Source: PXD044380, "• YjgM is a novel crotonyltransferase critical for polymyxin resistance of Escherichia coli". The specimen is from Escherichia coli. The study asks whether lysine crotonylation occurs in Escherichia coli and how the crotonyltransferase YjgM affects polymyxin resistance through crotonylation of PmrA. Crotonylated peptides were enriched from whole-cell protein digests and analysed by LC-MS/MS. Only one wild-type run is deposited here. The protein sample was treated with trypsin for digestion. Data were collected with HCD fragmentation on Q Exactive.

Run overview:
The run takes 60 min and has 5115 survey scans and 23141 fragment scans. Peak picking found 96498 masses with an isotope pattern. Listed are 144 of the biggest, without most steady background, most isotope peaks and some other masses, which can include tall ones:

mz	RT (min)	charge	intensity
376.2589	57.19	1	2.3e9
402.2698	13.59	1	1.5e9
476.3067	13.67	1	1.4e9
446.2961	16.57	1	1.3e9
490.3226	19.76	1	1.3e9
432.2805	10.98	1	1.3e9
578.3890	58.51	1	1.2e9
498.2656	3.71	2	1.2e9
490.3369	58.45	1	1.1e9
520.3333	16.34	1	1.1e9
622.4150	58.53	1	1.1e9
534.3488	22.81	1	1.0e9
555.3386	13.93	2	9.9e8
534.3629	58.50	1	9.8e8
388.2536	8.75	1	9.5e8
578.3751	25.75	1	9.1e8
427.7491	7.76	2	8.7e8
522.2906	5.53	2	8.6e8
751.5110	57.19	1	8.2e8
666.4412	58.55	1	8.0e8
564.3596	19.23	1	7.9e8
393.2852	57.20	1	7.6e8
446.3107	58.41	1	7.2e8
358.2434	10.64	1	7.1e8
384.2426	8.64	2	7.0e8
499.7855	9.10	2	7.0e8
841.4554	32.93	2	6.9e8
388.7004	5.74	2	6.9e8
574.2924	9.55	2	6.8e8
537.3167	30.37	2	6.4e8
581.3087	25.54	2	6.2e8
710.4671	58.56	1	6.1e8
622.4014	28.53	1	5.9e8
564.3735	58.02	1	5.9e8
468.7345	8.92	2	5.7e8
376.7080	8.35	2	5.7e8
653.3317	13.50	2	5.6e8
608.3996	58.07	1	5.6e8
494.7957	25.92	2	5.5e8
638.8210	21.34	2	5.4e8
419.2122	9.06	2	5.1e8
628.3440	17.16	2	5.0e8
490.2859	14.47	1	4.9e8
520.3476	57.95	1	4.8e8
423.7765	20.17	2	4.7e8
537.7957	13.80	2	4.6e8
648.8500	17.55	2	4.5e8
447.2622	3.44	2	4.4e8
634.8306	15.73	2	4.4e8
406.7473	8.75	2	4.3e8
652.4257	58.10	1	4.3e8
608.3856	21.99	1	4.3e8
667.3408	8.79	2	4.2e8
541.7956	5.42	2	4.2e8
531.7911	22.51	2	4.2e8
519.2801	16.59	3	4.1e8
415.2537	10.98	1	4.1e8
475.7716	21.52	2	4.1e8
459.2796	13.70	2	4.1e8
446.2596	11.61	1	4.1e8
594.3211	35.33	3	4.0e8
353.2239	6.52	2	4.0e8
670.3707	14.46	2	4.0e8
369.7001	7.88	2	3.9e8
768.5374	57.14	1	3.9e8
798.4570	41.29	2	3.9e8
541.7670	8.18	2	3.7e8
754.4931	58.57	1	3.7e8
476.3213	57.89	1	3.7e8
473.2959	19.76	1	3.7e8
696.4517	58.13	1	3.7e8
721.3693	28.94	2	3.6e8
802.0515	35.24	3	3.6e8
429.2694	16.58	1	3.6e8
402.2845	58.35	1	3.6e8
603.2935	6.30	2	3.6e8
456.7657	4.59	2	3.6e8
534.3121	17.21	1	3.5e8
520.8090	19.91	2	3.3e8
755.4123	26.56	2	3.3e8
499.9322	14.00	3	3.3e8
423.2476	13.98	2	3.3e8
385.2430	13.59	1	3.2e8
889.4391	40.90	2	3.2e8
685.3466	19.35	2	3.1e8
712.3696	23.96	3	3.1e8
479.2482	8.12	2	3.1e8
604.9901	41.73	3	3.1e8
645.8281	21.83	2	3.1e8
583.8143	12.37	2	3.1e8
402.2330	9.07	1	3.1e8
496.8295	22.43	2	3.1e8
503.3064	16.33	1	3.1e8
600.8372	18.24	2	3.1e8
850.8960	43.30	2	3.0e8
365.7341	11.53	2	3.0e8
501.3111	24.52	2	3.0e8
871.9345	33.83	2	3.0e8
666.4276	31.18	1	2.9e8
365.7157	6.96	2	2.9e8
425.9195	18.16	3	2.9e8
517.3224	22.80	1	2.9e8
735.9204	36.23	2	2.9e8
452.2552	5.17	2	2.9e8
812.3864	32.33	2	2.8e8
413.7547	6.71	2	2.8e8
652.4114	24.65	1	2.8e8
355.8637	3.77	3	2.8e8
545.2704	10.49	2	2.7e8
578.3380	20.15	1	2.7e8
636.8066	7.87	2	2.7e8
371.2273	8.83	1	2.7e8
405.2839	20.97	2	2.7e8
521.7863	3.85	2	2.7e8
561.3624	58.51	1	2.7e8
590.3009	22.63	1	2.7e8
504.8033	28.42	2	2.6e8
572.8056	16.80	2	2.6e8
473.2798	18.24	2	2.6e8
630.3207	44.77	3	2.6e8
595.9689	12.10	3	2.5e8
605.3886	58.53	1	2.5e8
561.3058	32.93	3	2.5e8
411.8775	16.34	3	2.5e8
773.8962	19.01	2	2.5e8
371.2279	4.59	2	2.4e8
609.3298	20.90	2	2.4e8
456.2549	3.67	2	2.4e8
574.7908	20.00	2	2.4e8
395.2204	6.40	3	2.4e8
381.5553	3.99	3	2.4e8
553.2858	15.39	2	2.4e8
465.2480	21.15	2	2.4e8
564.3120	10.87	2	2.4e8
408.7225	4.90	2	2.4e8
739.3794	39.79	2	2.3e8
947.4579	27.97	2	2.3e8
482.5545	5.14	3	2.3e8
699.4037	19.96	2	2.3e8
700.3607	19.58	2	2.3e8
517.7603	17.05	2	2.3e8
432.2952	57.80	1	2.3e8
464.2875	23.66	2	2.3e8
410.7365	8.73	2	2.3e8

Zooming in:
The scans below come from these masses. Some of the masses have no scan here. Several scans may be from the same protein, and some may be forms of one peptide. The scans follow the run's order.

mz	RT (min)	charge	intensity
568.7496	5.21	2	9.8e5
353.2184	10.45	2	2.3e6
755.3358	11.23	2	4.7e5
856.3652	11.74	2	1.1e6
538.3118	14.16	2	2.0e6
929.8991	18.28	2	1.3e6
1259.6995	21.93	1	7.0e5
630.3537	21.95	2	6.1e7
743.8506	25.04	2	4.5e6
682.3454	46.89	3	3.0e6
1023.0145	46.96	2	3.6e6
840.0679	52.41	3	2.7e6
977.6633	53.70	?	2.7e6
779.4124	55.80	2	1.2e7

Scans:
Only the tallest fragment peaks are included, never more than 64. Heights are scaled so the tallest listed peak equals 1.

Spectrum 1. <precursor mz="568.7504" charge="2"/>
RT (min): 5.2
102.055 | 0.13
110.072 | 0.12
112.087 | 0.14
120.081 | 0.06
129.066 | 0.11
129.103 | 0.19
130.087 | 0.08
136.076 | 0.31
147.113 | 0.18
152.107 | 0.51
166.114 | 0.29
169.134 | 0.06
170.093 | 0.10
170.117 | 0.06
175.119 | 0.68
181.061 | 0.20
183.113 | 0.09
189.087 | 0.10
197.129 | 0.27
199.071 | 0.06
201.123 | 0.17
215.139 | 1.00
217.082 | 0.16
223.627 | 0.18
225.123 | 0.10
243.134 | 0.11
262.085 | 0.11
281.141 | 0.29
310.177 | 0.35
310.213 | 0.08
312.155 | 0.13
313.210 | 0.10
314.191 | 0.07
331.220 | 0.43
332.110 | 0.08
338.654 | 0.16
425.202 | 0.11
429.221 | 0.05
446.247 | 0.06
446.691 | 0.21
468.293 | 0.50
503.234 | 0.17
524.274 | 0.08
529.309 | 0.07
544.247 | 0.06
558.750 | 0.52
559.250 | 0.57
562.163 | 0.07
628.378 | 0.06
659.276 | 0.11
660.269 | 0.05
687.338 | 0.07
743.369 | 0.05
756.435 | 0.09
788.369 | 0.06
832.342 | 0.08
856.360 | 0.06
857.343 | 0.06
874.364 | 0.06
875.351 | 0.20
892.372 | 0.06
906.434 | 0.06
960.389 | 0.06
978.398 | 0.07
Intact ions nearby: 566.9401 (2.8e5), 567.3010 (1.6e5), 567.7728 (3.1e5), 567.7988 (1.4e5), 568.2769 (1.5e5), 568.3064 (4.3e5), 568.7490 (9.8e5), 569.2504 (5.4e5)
Peak assignments:
* 129.103 = y_1-H2O
* 130.087 = y_1-NH3
* 136.076 = imm. Y
* 147.113 = y_1
* 262.085 = b_2
* 310.177 = y_2
* 425.202 = y_3
* 524.274 = y_4
* 687.338 = y_5
* 788.369 = y_6
Putative peptide: NM(+15.99)STYVDYK - good

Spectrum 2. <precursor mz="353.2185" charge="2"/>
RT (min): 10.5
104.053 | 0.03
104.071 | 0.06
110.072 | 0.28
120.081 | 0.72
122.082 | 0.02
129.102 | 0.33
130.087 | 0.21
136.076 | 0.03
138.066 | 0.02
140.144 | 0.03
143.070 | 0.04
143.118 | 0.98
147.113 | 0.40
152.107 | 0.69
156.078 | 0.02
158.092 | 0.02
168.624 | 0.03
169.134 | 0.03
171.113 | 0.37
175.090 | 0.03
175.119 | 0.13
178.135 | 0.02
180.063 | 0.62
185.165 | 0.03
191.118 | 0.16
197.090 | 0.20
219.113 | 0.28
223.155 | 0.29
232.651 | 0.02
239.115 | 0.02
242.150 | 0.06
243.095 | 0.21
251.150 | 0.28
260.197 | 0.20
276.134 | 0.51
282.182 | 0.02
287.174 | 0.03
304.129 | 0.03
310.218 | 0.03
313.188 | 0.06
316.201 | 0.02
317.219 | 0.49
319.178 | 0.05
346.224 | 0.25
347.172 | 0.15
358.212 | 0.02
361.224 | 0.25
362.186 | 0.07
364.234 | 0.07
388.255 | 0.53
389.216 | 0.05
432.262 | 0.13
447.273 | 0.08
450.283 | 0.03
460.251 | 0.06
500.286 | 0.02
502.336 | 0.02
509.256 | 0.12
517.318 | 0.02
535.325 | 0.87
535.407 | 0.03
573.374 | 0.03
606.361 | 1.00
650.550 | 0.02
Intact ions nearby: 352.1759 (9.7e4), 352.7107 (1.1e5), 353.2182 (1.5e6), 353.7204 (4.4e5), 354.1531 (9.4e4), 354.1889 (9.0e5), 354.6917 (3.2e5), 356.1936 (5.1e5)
Peak assignments:
* 120.081 = imm. F
* 129.102 = y_1-H2O
* 130.087 = y_1-NH3
* 143.118 = a_2
* 147.113 = y_1
* 171.113 = b_2
* 191.118 = int AF-CO
* 219.113 = int AF
* 242.150 = int AGL
* 260.197 = y_2
* 276.134 = int FAG
* 317.219 = y_3
* 347.172 = int AFAG
* 361.224 = a_4
* 388.255 = y_4
* 389.216 = b_4
* 535.325 = y_5
* 606.361 = y_6
Putative peptide: VAFAGLK - good

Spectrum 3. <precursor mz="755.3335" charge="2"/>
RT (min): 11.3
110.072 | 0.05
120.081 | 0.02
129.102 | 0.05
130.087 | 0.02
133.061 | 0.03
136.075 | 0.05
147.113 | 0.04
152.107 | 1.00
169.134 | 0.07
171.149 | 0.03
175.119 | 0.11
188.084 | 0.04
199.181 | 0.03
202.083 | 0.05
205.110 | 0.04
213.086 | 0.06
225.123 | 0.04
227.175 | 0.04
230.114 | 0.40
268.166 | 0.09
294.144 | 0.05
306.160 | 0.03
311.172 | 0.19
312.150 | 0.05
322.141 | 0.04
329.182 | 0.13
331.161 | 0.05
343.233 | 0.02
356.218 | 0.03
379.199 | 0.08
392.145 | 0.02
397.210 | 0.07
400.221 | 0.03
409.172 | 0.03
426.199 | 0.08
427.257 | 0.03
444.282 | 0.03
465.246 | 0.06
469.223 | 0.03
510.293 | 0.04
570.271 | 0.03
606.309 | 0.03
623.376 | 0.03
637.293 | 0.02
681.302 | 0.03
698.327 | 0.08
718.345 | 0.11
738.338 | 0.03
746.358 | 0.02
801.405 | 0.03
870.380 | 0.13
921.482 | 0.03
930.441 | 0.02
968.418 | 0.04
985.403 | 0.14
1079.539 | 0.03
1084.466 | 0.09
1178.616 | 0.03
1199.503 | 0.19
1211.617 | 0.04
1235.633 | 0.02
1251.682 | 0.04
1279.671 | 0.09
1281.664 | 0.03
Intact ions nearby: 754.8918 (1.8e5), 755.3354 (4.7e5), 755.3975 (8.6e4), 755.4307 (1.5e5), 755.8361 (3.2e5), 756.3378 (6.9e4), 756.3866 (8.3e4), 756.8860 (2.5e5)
Peak assignments:
* 136.075 = imm. Y
* 175.119 = y_1
* 294.144 = b_2-NH3
* 306.160 = y_2
* 311.172 = b_2
* 409.172 = b_3-NH3
* 426.199 = b_3
* 469.223 = y_3
* 570.271 = y_4
* 681.302 = y_5-NH3
* 698.327 = y_5
* 870.380 = y_7
* 985.403 = y_8
* 1084.466 = y_9
* 1199.503 = y_10
Putative peptide: NK(+68.03)DVDGDQTYMR - good

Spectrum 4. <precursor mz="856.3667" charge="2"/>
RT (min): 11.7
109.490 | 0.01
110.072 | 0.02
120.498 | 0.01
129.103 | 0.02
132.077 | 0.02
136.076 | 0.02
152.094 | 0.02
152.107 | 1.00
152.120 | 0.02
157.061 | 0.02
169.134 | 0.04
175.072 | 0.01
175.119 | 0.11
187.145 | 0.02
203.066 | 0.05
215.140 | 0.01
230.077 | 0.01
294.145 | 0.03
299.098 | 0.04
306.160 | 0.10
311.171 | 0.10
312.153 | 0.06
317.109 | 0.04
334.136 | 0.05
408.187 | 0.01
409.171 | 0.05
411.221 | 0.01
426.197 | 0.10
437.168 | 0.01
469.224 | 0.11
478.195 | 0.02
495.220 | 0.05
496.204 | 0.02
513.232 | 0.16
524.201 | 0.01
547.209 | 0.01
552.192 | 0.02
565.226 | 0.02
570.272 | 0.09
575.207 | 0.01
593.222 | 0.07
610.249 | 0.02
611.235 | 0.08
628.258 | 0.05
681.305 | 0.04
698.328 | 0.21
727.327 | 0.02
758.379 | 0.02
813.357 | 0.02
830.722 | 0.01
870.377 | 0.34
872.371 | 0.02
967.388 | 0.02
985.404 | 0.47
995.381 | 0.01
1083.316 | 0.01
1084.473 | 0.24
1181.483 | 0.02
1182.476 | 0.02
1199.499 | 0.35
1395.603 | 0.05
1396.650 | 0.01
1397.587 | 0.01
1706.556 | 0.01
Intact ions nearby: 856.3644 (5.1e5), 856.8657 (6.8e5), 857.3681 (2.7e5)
Relative to scan 3, this peptide measures about 202.07 Da heavier. Shared peaks include scan 3's y_2, y_3, y_4, y_5, y_7, y_8, y_9 and y_10. Shifted by that mass: scan 3's b_2 to 513.232 (b_4 here), b_3 to 628.258 (b_5 here).
Peak assignments:
* 136.076 = imm. Y
* 175.072 = a_2
* 175.119 = y_1
* 203.066 = b_2
* 230.077 = int DN
* 299.098 = b_3-H2O
* 306.160 = y_2
* 311.171 = int NK(+68.03)
* 317.109 = b_3
* 411.221 = int K(+68.03)DV
* 426.197 = int DNK(+68.03)
* 469.224 = y_3
* 495.220 = b_4-H2O
* 496.204 = b_4-NH3
* 513.232 = b_4
* 570.272 = y_4
* 610.249 = b_5-H2O
* 611.235 = b_5-NH3
* 628.258 = b_5
* 681.305 = y_5-NH3
* 698.328 = y_5
* 727.327 = b_6
* 813.357 = y_6
* 870.377 = y_7
* 967.388 = y_8-H2O
* 985.404 = y_8
* 1084.473 = y_9
* 1181.483 = y_10-H2O
* 1182.476 = y_10-NH3
* 1199.499 = y_10
Putative peptide: SDNK(+68.03)DVDGDQTYMR - good

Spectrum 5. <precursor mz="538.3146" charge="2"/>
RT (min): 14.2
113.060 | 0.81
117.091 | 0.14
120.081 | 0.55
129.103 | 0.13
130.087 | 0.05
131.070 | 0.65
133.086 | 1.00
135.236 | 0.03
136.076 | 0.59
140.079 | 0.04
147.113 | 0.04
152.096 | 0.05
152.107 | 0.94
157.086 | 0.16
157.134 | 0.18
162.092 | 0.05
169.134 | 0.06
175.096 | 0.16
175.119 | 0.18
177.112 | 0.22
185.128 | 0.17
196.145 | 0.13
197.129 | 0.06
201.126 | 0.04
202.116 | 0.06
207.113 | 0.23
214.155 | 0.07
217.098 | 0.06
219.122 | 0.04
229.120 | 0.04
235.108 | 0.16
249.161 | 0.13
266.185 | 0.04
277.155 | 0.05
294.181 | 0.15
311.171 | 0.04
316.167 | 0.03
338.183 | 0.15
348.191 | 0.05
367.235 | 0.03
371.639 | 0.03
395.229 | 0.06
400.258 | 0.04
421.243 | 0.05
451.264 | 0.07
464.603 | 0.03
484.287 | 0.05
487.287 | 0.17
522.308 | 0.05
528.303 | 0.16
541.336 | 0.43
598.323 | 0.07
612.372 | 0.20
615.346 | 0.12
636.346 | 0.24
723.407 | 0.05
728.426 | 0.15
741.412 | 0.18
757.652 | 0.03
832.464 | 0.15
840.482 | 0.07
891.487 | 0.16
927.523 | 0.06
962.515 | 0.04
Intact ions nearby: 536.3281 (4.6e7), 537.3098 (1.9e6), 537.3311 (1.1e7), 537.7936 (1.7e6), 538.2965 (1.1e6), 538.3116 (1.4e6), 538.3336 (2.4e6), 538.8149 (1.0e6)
Peak assignments:
* 129.103 = y_1-H2O
* 130.087 = y_1-NH3
* 136.076 = imm. Y
* 147.113 = y_1
* 157.134 = a_2
* 185.128 = b_2
* 348.191 = b_3
* 400.258 = y_3
* 487.287 = y_4
* 598.323 = y_5-NH3
* 615.346 = y_5
* 728.426 = y_6
* 891.487 = y_7
Putative peptide: LAYLQSK(+68.03)GK - fair

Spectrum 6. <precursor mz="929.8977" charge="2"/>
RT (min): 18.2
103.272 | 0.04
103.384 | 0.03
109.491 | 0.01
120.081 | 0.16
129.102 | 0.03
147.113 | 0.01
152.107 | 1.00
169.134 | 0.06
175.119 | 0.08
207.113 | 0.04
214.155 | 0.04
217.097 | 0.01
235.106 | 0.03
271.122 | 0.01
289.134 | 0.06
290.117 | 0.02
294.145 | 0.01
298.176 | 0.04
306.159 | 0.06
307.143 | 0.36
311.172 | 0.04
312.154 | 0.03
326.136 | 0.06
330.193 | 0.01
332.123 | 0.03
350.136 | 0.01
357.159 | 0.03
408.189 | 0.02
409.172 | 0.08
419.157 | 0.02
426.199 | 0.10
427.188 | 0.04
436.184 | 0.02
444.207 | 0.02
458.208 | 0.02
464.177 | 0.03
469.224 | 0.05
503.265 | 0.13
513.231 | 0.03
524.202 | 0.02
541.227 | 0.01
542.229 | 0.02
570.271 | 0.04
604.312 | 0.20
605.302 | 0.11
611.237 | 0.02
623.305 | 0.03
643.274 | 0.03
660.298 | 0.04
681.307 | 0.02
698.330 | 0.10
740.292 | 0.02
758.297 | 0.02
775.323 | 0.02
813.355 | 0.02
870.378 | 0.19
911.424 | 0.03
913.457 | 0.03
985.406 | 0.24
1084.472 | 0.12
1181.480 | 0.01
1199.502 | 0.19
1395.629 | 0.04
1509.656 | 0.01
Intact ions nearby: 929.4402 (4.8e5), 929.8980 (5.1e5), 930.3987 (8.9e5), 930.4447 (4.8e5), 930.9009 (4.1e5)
Relative to scan 4, this peptide measures about 147.06 Da heavier. The peaks in common include scan 4's y_3, y_4, y_5, y_6, y_7, y_8, y_9 and y_10. Moved by the same mass: that scan's b_2 to 350.136 (b_3 here), b_3 to 464.177 (b_4 here), b_4 to 660.298 (b_5 here), b_5 to 775.323 (b_6 here).
Peak assignments:
* 120.081 = imm. F
* 175.119 = y_1
* 207.113 = a_2
* 217.097 = b_2-H2O
* 235.106 = b_2
* 289.134 = y_2-NH3
* 306.159 = y_2
* 332.123 = b_3-H2O
* 350.136 = b_3
* 426.199 = int DNK(+68.03)
* 436.184 = a_4
* 464.177 = b_4
* 469.224 = y_3
* 513.231 = int SDNK(+68.03)
* 541.227 = int DNK(+68.03)D
* 570.271 = y_4
* 643.274 = b_5-NH3
* 660.298 = b_5
* 681.307 = y_5-NH3
* 698.330 = y_5
* 758.297 = b_6-NH3
* 775.323 = b_6
* 813.355 = y_6
* 870.378 = y_7
* 985.406 = y_8
* 1084.472 = y_9
* 1181.480 = y_10-H2O
* 1199.502 = y_10
* 1395.629 = y_11
* 1509.656 = y_12
Putative peptide: FSDNK(+68.03)DVDGDQTYMR - good

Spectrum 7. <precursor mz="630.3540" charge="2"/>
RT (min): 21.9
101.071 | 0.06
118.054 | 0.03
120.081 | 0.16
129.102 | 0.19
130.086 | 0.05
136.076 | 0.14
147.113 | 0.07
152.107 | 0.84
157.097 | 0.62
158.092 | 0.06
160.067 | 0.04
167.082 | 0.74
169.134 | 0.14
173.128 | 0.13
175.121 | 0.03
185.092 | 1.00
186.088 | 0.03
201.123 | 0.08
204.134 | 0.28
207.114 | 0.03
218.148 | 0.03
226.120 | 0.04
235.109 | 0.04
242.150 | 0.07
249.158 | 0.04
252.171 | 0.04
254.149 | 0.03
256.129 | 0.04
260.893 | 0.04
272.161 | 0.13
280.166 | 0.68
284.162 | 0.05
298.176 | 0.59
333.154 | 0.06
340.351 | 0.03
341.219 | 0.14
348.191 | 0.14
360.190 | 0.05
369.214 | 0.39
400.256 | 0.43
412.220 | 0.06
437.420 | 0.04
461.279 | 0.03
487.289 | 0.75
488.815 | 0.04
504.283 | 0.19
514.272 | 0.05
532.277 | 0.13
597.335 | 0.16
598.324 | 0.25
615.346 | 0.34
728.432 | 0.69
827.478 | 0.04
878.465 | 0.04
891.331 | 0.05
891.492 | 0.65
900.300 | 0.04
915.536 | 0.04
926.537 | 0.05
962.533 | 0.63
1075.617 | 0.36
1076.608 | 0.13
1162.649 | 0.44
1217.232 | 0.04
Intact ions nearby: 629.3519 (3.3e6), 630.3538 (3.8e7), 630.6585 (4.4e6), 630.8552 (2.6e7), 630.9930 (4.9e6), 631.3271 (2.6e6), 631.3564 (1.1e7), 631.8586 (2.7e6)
Peak assignments:
* 101.071 = imm. Q
* 129.102 = y_1-H2O
* 130.086 = y_1-NH3
* 136.076 = imm. Y
* 147.113 = y_1
* 157.097 = a_2
* 167.082 = b_2-H2O
* 173.128 = int SL-CO
* 185.092 = b_2
* 201.123 = int SL
* 204.134 = y_2
* 207.114 = int AY-CO
* 235.109 = int AY
* 242.150 = int LQ
* 254.149 = int K(+68.03)G
* 272.161 = int SLA
* 280.166 = b_3-H2O
* 284.162 = int SK(+68.03)
* 298.176 = b_3
* 341.219 = a_4
* 348.191 = int LAY
* 369.214 = b_4
* 400.256 = y_3
* 412.220 = int QSK(+68.03)
* 461.279 = int LAYL
* 487.289 = y_4
* 504.283 = a_5
* 514.272 = b_5-H2O
* 532.277 = b_5
* 597.335 = y_5-H2O
* 598.324 = y_5-NH3
* 615.346 = y_5
* 728.432 = y_6
* 891.492 = y_7
* 962.533 = y_8
* 1075.617 = y_9
* 1162.649 = y_10
Putative peptide: PSLAYLQSK(+68.03)GK - good

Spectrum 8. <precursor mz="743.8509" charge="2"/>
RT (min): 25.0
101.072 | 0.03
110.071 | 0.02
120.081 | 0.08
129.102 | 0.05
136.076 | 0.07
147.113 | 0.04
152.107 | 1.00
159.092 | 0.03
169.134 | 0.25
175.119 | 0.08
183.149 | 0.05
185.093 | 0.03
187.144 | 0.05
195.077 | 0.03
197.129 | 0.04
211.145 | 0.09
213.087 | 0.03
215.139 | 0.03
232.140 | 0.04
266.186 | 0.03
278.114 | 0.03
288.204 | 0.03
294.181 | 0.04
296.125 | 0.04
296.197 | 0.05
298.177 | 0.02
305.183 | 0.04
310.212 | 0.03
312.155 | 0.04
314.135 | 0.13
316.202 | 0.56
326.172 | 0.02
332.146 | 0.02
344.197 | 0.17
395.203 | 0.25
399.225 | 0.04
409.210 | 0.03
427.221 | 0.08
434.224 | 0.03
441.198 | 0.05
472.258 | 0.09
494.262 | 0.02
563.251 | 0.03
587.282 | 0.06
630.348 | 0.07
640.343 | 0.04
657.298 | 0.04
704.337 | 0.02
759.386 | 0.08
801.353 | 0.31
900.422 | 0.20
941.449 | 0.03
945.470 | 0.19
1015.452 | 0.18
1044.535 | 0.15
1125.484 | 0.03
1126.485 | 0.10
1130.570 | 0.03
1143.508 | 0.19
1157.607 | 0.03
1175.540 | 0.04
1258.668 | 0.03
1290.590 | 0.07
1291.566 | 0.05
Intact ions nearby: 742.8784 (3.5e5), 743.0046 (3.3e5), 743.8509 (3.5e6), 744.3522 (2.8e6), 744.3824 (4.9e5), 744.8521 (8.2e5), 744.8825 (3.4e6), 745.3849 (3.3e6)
Peak assignments:
* 101.072 = imm. Q
* 120.081 = imm. F
* 136.076 = imm. Y
* 169.134 = a_1
* 175.119 = y_1
* 232.140 = y_2
* 316.202 = a_2
* 344.197 = b_2
* 395.203 = y_3
* 472.258 = b_3
* 563.251 = y_10-H2O++
* 587.282 = b_4
* 657.298 = y_5
* 801.353 = y_7
* 900.422 = y_8
* 1015.452 = y_9
* 1125.484 = y_10-H2O
* 1126.485 = y_10-NH3
* 1143.508 = y_10
* 1290.590 = y_11
Putative peptide: K(+68.03)FQDVGSFDYGR - good

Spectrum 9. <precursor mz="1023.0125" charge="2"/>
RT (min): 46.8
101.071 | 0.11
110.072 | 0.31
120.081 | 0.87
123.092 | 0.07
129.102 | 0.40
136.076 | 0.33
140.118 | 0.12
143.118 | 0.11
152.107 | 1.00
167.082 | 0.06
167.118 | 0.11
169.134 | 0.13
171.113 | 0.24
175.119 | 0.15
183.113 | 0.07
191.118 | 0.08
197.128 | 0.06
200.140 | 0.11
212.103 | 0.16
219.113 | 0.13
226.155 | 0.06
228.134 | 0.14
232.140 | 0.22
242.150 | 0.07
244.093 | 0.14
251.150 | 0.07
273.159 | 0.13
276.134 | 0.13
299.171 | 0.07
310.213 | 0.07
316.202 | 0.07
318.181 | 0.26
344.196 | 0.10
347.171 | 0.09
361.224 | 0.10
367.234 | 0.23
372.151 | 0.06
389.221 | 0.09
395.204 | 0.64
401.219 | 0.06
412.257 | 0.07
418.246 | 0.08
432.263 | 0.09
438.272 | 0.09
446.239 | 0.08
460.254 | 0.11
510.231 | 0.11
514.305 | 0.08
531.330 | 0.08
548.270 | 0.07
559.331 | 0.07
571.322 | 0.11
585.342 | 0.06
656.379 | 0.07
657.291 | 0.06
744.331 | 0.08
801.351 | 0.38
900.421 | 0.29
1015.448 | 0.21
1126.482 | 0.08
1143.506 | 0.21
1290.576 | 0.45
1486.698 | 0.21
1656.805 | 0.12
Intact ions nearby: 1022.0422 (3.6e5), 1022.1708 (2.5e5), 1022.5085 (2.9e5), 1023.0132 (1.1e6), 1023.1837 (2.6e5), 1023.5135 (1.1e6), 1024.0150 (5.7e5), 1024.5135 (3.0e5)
Relative to scan 8, this peptide measures about 558.32 Da heavier. Recurring here: that scan's y_1, y_2, y_3, y_7, y_8, y_9, y_10 and y_11.
Peak assignments:
* 101.071 = imm. Q
* 120.081 = imm. F
* 136.076 = imm. Y
* 143.118 = a_2
* 171.113 = b_2
* 175.119 = y_1
* 191.118 = int AF-CO
* 219.113 = int AF
* 232.140 = y_2
* 242.150 = int AGL
* 244.093 = int QD
* 276.134 = int FQ
* 310.213 = int LK(+68.03)
* 316.202 = int K(+68.03)F-CO
* 318.181 = b_3
* 344.196 = int K(+68.03)F
* 347.171 = int AFAG
* 361.224 = a_4
* 367.234 = int GLK(+68.03)
* 389.221 = b_4
* 395.204 = y_3
* 418.246 = a_5
* 438.272 = int AGLK(+68.03)
* 446.239 = b_5
* 510.231 = y_4
* 514.305 = int GLK(+68.03)F
* 585.342 = int LK(+68.03)FQ
* 744.331 = y_6
* 801.351 = y_7
* 900.421 = y_8
* 1015.448 = y_9
* 1126.482 = y_10-NH3
* 1143.506 = y_10
* 1290.576 = y_11
* 1486.698 = y_12
* 1656.805 = y_14
Putative peptide: VAFAGLK(+68.03)FQDVGSFDYGR - firm

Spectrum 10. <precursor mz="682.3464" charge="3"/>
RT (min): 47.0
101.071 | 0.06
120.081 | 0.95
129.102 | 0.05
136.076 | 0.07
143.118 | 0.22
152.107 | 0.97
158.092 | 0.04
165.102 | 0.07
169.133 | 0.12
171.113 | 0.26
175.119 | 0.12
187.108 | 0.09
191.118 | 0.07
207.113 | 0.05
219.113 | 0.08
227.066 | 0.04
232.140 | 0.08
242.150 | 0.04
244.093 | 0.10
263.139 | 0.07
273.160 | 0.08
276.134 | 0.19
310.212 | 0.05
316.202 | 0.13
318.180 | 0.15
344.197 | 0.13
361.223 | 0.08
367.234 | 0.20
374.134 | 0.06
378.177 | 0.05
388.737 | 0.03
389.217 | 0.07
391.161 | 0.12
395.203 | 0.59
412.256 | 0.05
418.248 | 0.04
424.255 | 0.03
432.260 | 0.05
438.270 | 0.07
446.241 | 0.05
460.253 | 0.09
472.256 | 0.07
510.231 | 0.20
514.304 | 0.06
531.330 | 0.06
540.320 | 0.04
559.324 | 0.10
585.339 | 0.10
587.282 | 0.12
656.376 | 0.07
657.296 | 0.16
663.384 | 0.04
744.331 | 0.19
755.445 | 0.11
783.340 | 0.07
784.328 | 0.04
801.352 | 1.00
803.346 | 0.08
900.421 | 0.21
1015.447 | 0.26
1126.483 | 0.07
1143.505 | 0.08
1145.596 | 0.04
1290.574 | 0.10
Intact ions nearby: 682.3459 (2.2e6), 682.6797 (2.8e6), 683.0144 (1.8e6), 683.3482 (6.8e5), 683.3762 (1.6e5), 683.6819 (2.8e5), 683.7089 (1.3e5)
The same neutral mass as scan 9, at another charge and at about the same time. The peaks in common include scan 9's y_3, y_4, y_6, y_7, y_8, y_9, y_10 and y_11.
Peak assignments:
* 101.071 = imm. Q
* 120.081 = imm. F
* 136.076 = imm. Y
* 143.118 = a_2
* 158.092 = y_1-NH3
* 171.113 = b_2
* 175.119 = y_1
* 191.118 = int AF-CO
* 219.113 = int AF
* 232.140 = y_2
* 242.150 = int AGL
* 244.093 = int QD
* 276.134 = int FQ
* 310.212 = int LK(+68.03)
* 316.202 = int K(+68.03)F-CO
* 318.180 = b_3
* 344.197 = int K(+68.03)F
* 361.223 = a_4
* 367.234 = int GLK(+68.03)
* 378.177 = y_3-NH3
* 389.217 = b_4
* 391.161 = int FQD
* 395.203 = y_3
* 418.248 = a_5
* 438.270 = int AGLK(+68.03)
* 446.241 = b_5
* 472.256 = int K(+68.03)FQ
* 510.231 = y_4
* 514.304 = int GLK(+68.03)F
* 531.330 = a_6
* 559.324 = b_6
* 585.339 = int LK(+68.03)FQ
* 587.282 = int K(+68.03)FQD
* 657.296 = y_5
* 744.331 = y_6
* 755.445 = b_7
* 783.340 = y_7-H2O
* 784.328 = y_7-NH3
* 801.352 = y_7
* 900.421 = y_8
* 1015.447 = y_9
* 1126.483 = y_10-NH3
* 1143.505 = y_10
* 1145.596 = b_10
* 1290.574 = y_11
Putative peptide: VAFAGLK(+68.03)FQDVGSFDYGR - good

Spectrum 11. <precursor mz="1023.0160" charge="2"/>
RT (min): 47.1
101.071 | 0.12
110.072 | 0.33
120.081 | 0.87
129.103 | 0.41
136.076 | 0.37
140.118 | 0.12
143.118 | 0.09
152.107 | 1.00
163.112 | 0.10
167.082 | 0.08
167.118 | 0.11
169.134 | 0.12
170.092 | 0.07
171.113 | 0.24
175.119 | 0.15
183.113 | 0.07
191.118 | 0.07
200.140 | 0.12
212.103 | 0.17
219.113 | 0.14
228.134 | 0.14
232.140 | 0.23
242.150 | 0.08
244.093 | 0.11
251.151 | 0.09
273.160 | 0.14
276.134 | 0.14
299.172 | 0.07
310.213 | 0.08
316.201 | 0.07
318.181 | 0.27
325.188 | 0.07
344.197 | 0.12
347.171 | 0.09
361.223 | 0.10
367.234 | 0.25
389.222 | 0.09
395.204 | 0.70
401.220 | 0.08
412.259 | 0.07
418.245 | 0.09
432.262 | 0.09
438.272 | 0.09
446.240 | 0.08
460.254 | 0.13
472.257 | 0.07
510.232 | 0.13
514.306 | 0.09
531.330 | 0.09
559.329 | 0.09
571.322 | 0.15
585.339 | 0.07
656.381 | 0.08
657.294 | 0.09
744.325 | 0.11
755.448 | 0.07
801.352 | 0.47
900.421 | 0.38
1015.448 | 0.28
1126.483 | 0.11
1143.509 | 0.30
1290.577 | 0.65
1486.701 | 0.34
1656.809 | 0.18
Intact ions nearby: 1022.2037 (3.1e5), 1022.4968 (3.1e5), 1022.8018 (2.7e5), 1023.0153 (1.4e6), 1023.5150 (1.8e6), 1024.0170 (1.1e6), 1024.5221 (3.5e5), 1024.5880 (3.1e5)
The same neutral mass as scan 10, in a different charge state and at about the same time. The peaks in common include scan 10's y_4, y_5, y_6, y_7, y_8, y_9, y_10 and y_11.
Peak assignments:
* 101.071 = imm. Q
* 120.081 = imm. F
* 136.076 = imm. Y
* 143.118 = a_2
* 171.113 = b_2
* 175.119 = y_1
* 191.118 = int AF-CO
* 219.113 = int AF
* 232.140 = y_2
* 242.150 = int AGL
* 244.093 = int QD
* 276.134 = int FQ
* 310.213 = int LK(+68.03)
* 316.201 = int K(+68.03)F-CO
* 318.181 = b_3
* 344.197 = int K(+68.03)F
* 347.171 = int AFAG
* 361.223 = a_4
* 367.234 = int GLK(+68.03)
* 389.222 = b_4
* 395.204 = y_3
* 418.245 = a_5
* 438.272 = int AGLK(+68.03)
* 446.240 = b_5
* 472.257 = int K(+68.03)FQ
* 510.232 = y_4
* 514.306 = int GLK(+68.03)F
* 531.330 = a_6
* 559.329 = b_6
* 585.339 = int LK(+68.03)FQ
* 657.294 = y_5
* 744.325 = y_6
* 755.448 = b_7
* 801.352 = y_7
* 900.421 = y_8
* 1015.448 = y_9
* 1126.483 = y_10-NH3
* 1143.509 = y_10
* 1290.577 = y_11
* 1486.701 = y_12
* 1656.809 = y_14
Putative peptide: VAFAGLK(+68.03)FQDVGSFDYGR - good

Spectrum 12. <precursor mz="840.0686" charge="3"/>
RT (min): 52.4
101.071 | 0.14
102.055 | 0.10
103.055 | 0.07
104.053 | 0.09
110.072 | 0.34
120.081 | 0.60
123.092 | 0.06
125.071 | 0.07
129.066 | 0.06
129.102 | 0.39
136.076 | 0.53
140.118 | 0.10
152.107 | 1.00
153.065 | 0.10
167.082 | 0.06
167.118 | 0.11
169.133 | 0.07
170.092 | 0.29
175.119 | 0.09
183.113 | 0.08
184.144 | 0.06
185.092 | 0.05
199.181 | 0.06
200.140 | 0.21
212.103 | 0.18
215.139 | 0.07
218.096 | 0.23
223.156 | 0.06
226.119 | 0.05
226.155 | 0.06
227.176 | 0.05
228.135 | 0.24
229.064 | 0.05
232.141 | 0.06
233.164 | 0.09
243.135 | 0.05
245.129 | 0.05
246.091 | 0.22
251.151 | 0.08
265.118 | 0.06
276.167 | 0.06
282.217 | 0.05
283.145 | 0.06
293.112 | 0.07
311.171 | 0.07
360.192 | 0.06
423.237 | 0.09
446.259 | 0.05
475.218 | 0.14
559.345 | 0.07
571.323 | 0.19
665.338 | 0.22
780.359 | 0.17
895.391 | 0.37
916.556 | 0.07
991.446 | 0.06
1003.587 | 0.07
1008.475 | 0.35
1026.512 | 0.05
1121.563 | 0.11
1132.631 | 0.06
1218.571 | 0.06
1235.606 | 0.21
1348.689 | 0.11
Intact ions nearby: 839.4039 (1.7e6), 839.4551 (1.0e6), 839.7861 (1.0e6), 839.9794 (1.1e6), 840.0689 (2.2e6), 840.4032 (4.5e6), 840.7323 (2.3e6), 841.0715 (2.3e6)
Peak assignments:
* 101.071 = imm. Q
* 104.053 = imm. M
* 120.081 = imm. F
* 136.076 = imm. Y
* 175.119 = y_1
* 218.096 = a_2
* 229.064 = b_2-NH3
* 246.091 = b_2
* 276.167 = y_2
* 423.237 = y_3
* 475.218 = int DYK(+68.03)
* 665.338 = y_5
* 780.359 = y_6
* 895.391 = y_7
* 991.446 = y_8-NH3
* 1008.475 = y_8
* 1121.563 = y_9
* 1218.571 = y_10-NH3
* 1235.606 = y_10
* 1348.689 = y_11
Putative peptide: NMSTYVDYK(+68.03)INLLDDNQFTR - firm

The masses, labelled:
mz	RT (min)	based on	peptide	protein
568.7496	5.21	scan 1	NM(+15.99)STYVDYK	ompC (or a close relative)
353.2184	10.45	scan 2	VAFAGLK	ompC (or a close relative)
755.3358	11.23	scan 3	NK(+68.03)DVDGDQTYMR	ompC
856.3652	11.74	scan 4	SDNK(+68.03)DVDGDQTYMR	ompC
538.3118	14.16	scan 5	LAYLQSK(+68.03)GK (uncertain)	ompC, if the peptide is right
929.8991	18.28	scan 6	FSDNK(+68.03)DVDGDQTYMR	ompC
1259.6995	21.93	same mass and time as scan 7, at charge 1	PSLAYLQSK(+68.03)GK	ompC
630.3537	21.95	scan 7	PSLAYLQSK(+68.03)GK	ompC
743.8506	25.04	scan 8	K(+68.03)FQDVGSFDYGR	ompC
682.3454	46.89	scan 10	VAFAGLK(+68.03)FQDVGSFDYGR	ompC
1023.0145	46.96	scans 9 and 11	VAFAGLK(+68.03)FQDVGSFDYGR	ompC
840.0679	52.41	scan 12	NMSTYVDYK(+68.03)INLLDDNQFTR	ompC
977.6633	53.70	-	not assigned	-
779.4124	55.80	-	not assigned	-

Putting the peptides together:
- Scans 1, 2, 3, 4, 6, 7, 8, 9, 10, 11 and 12: 9 peptides of Outer membrane porin C (ompC, P06996). These scans cover residues 44-58, 96-113, 294-304 and 330-349 of its 367 residues. 2 of the peptides could also come from a close relative. Scan 5 may belong here too.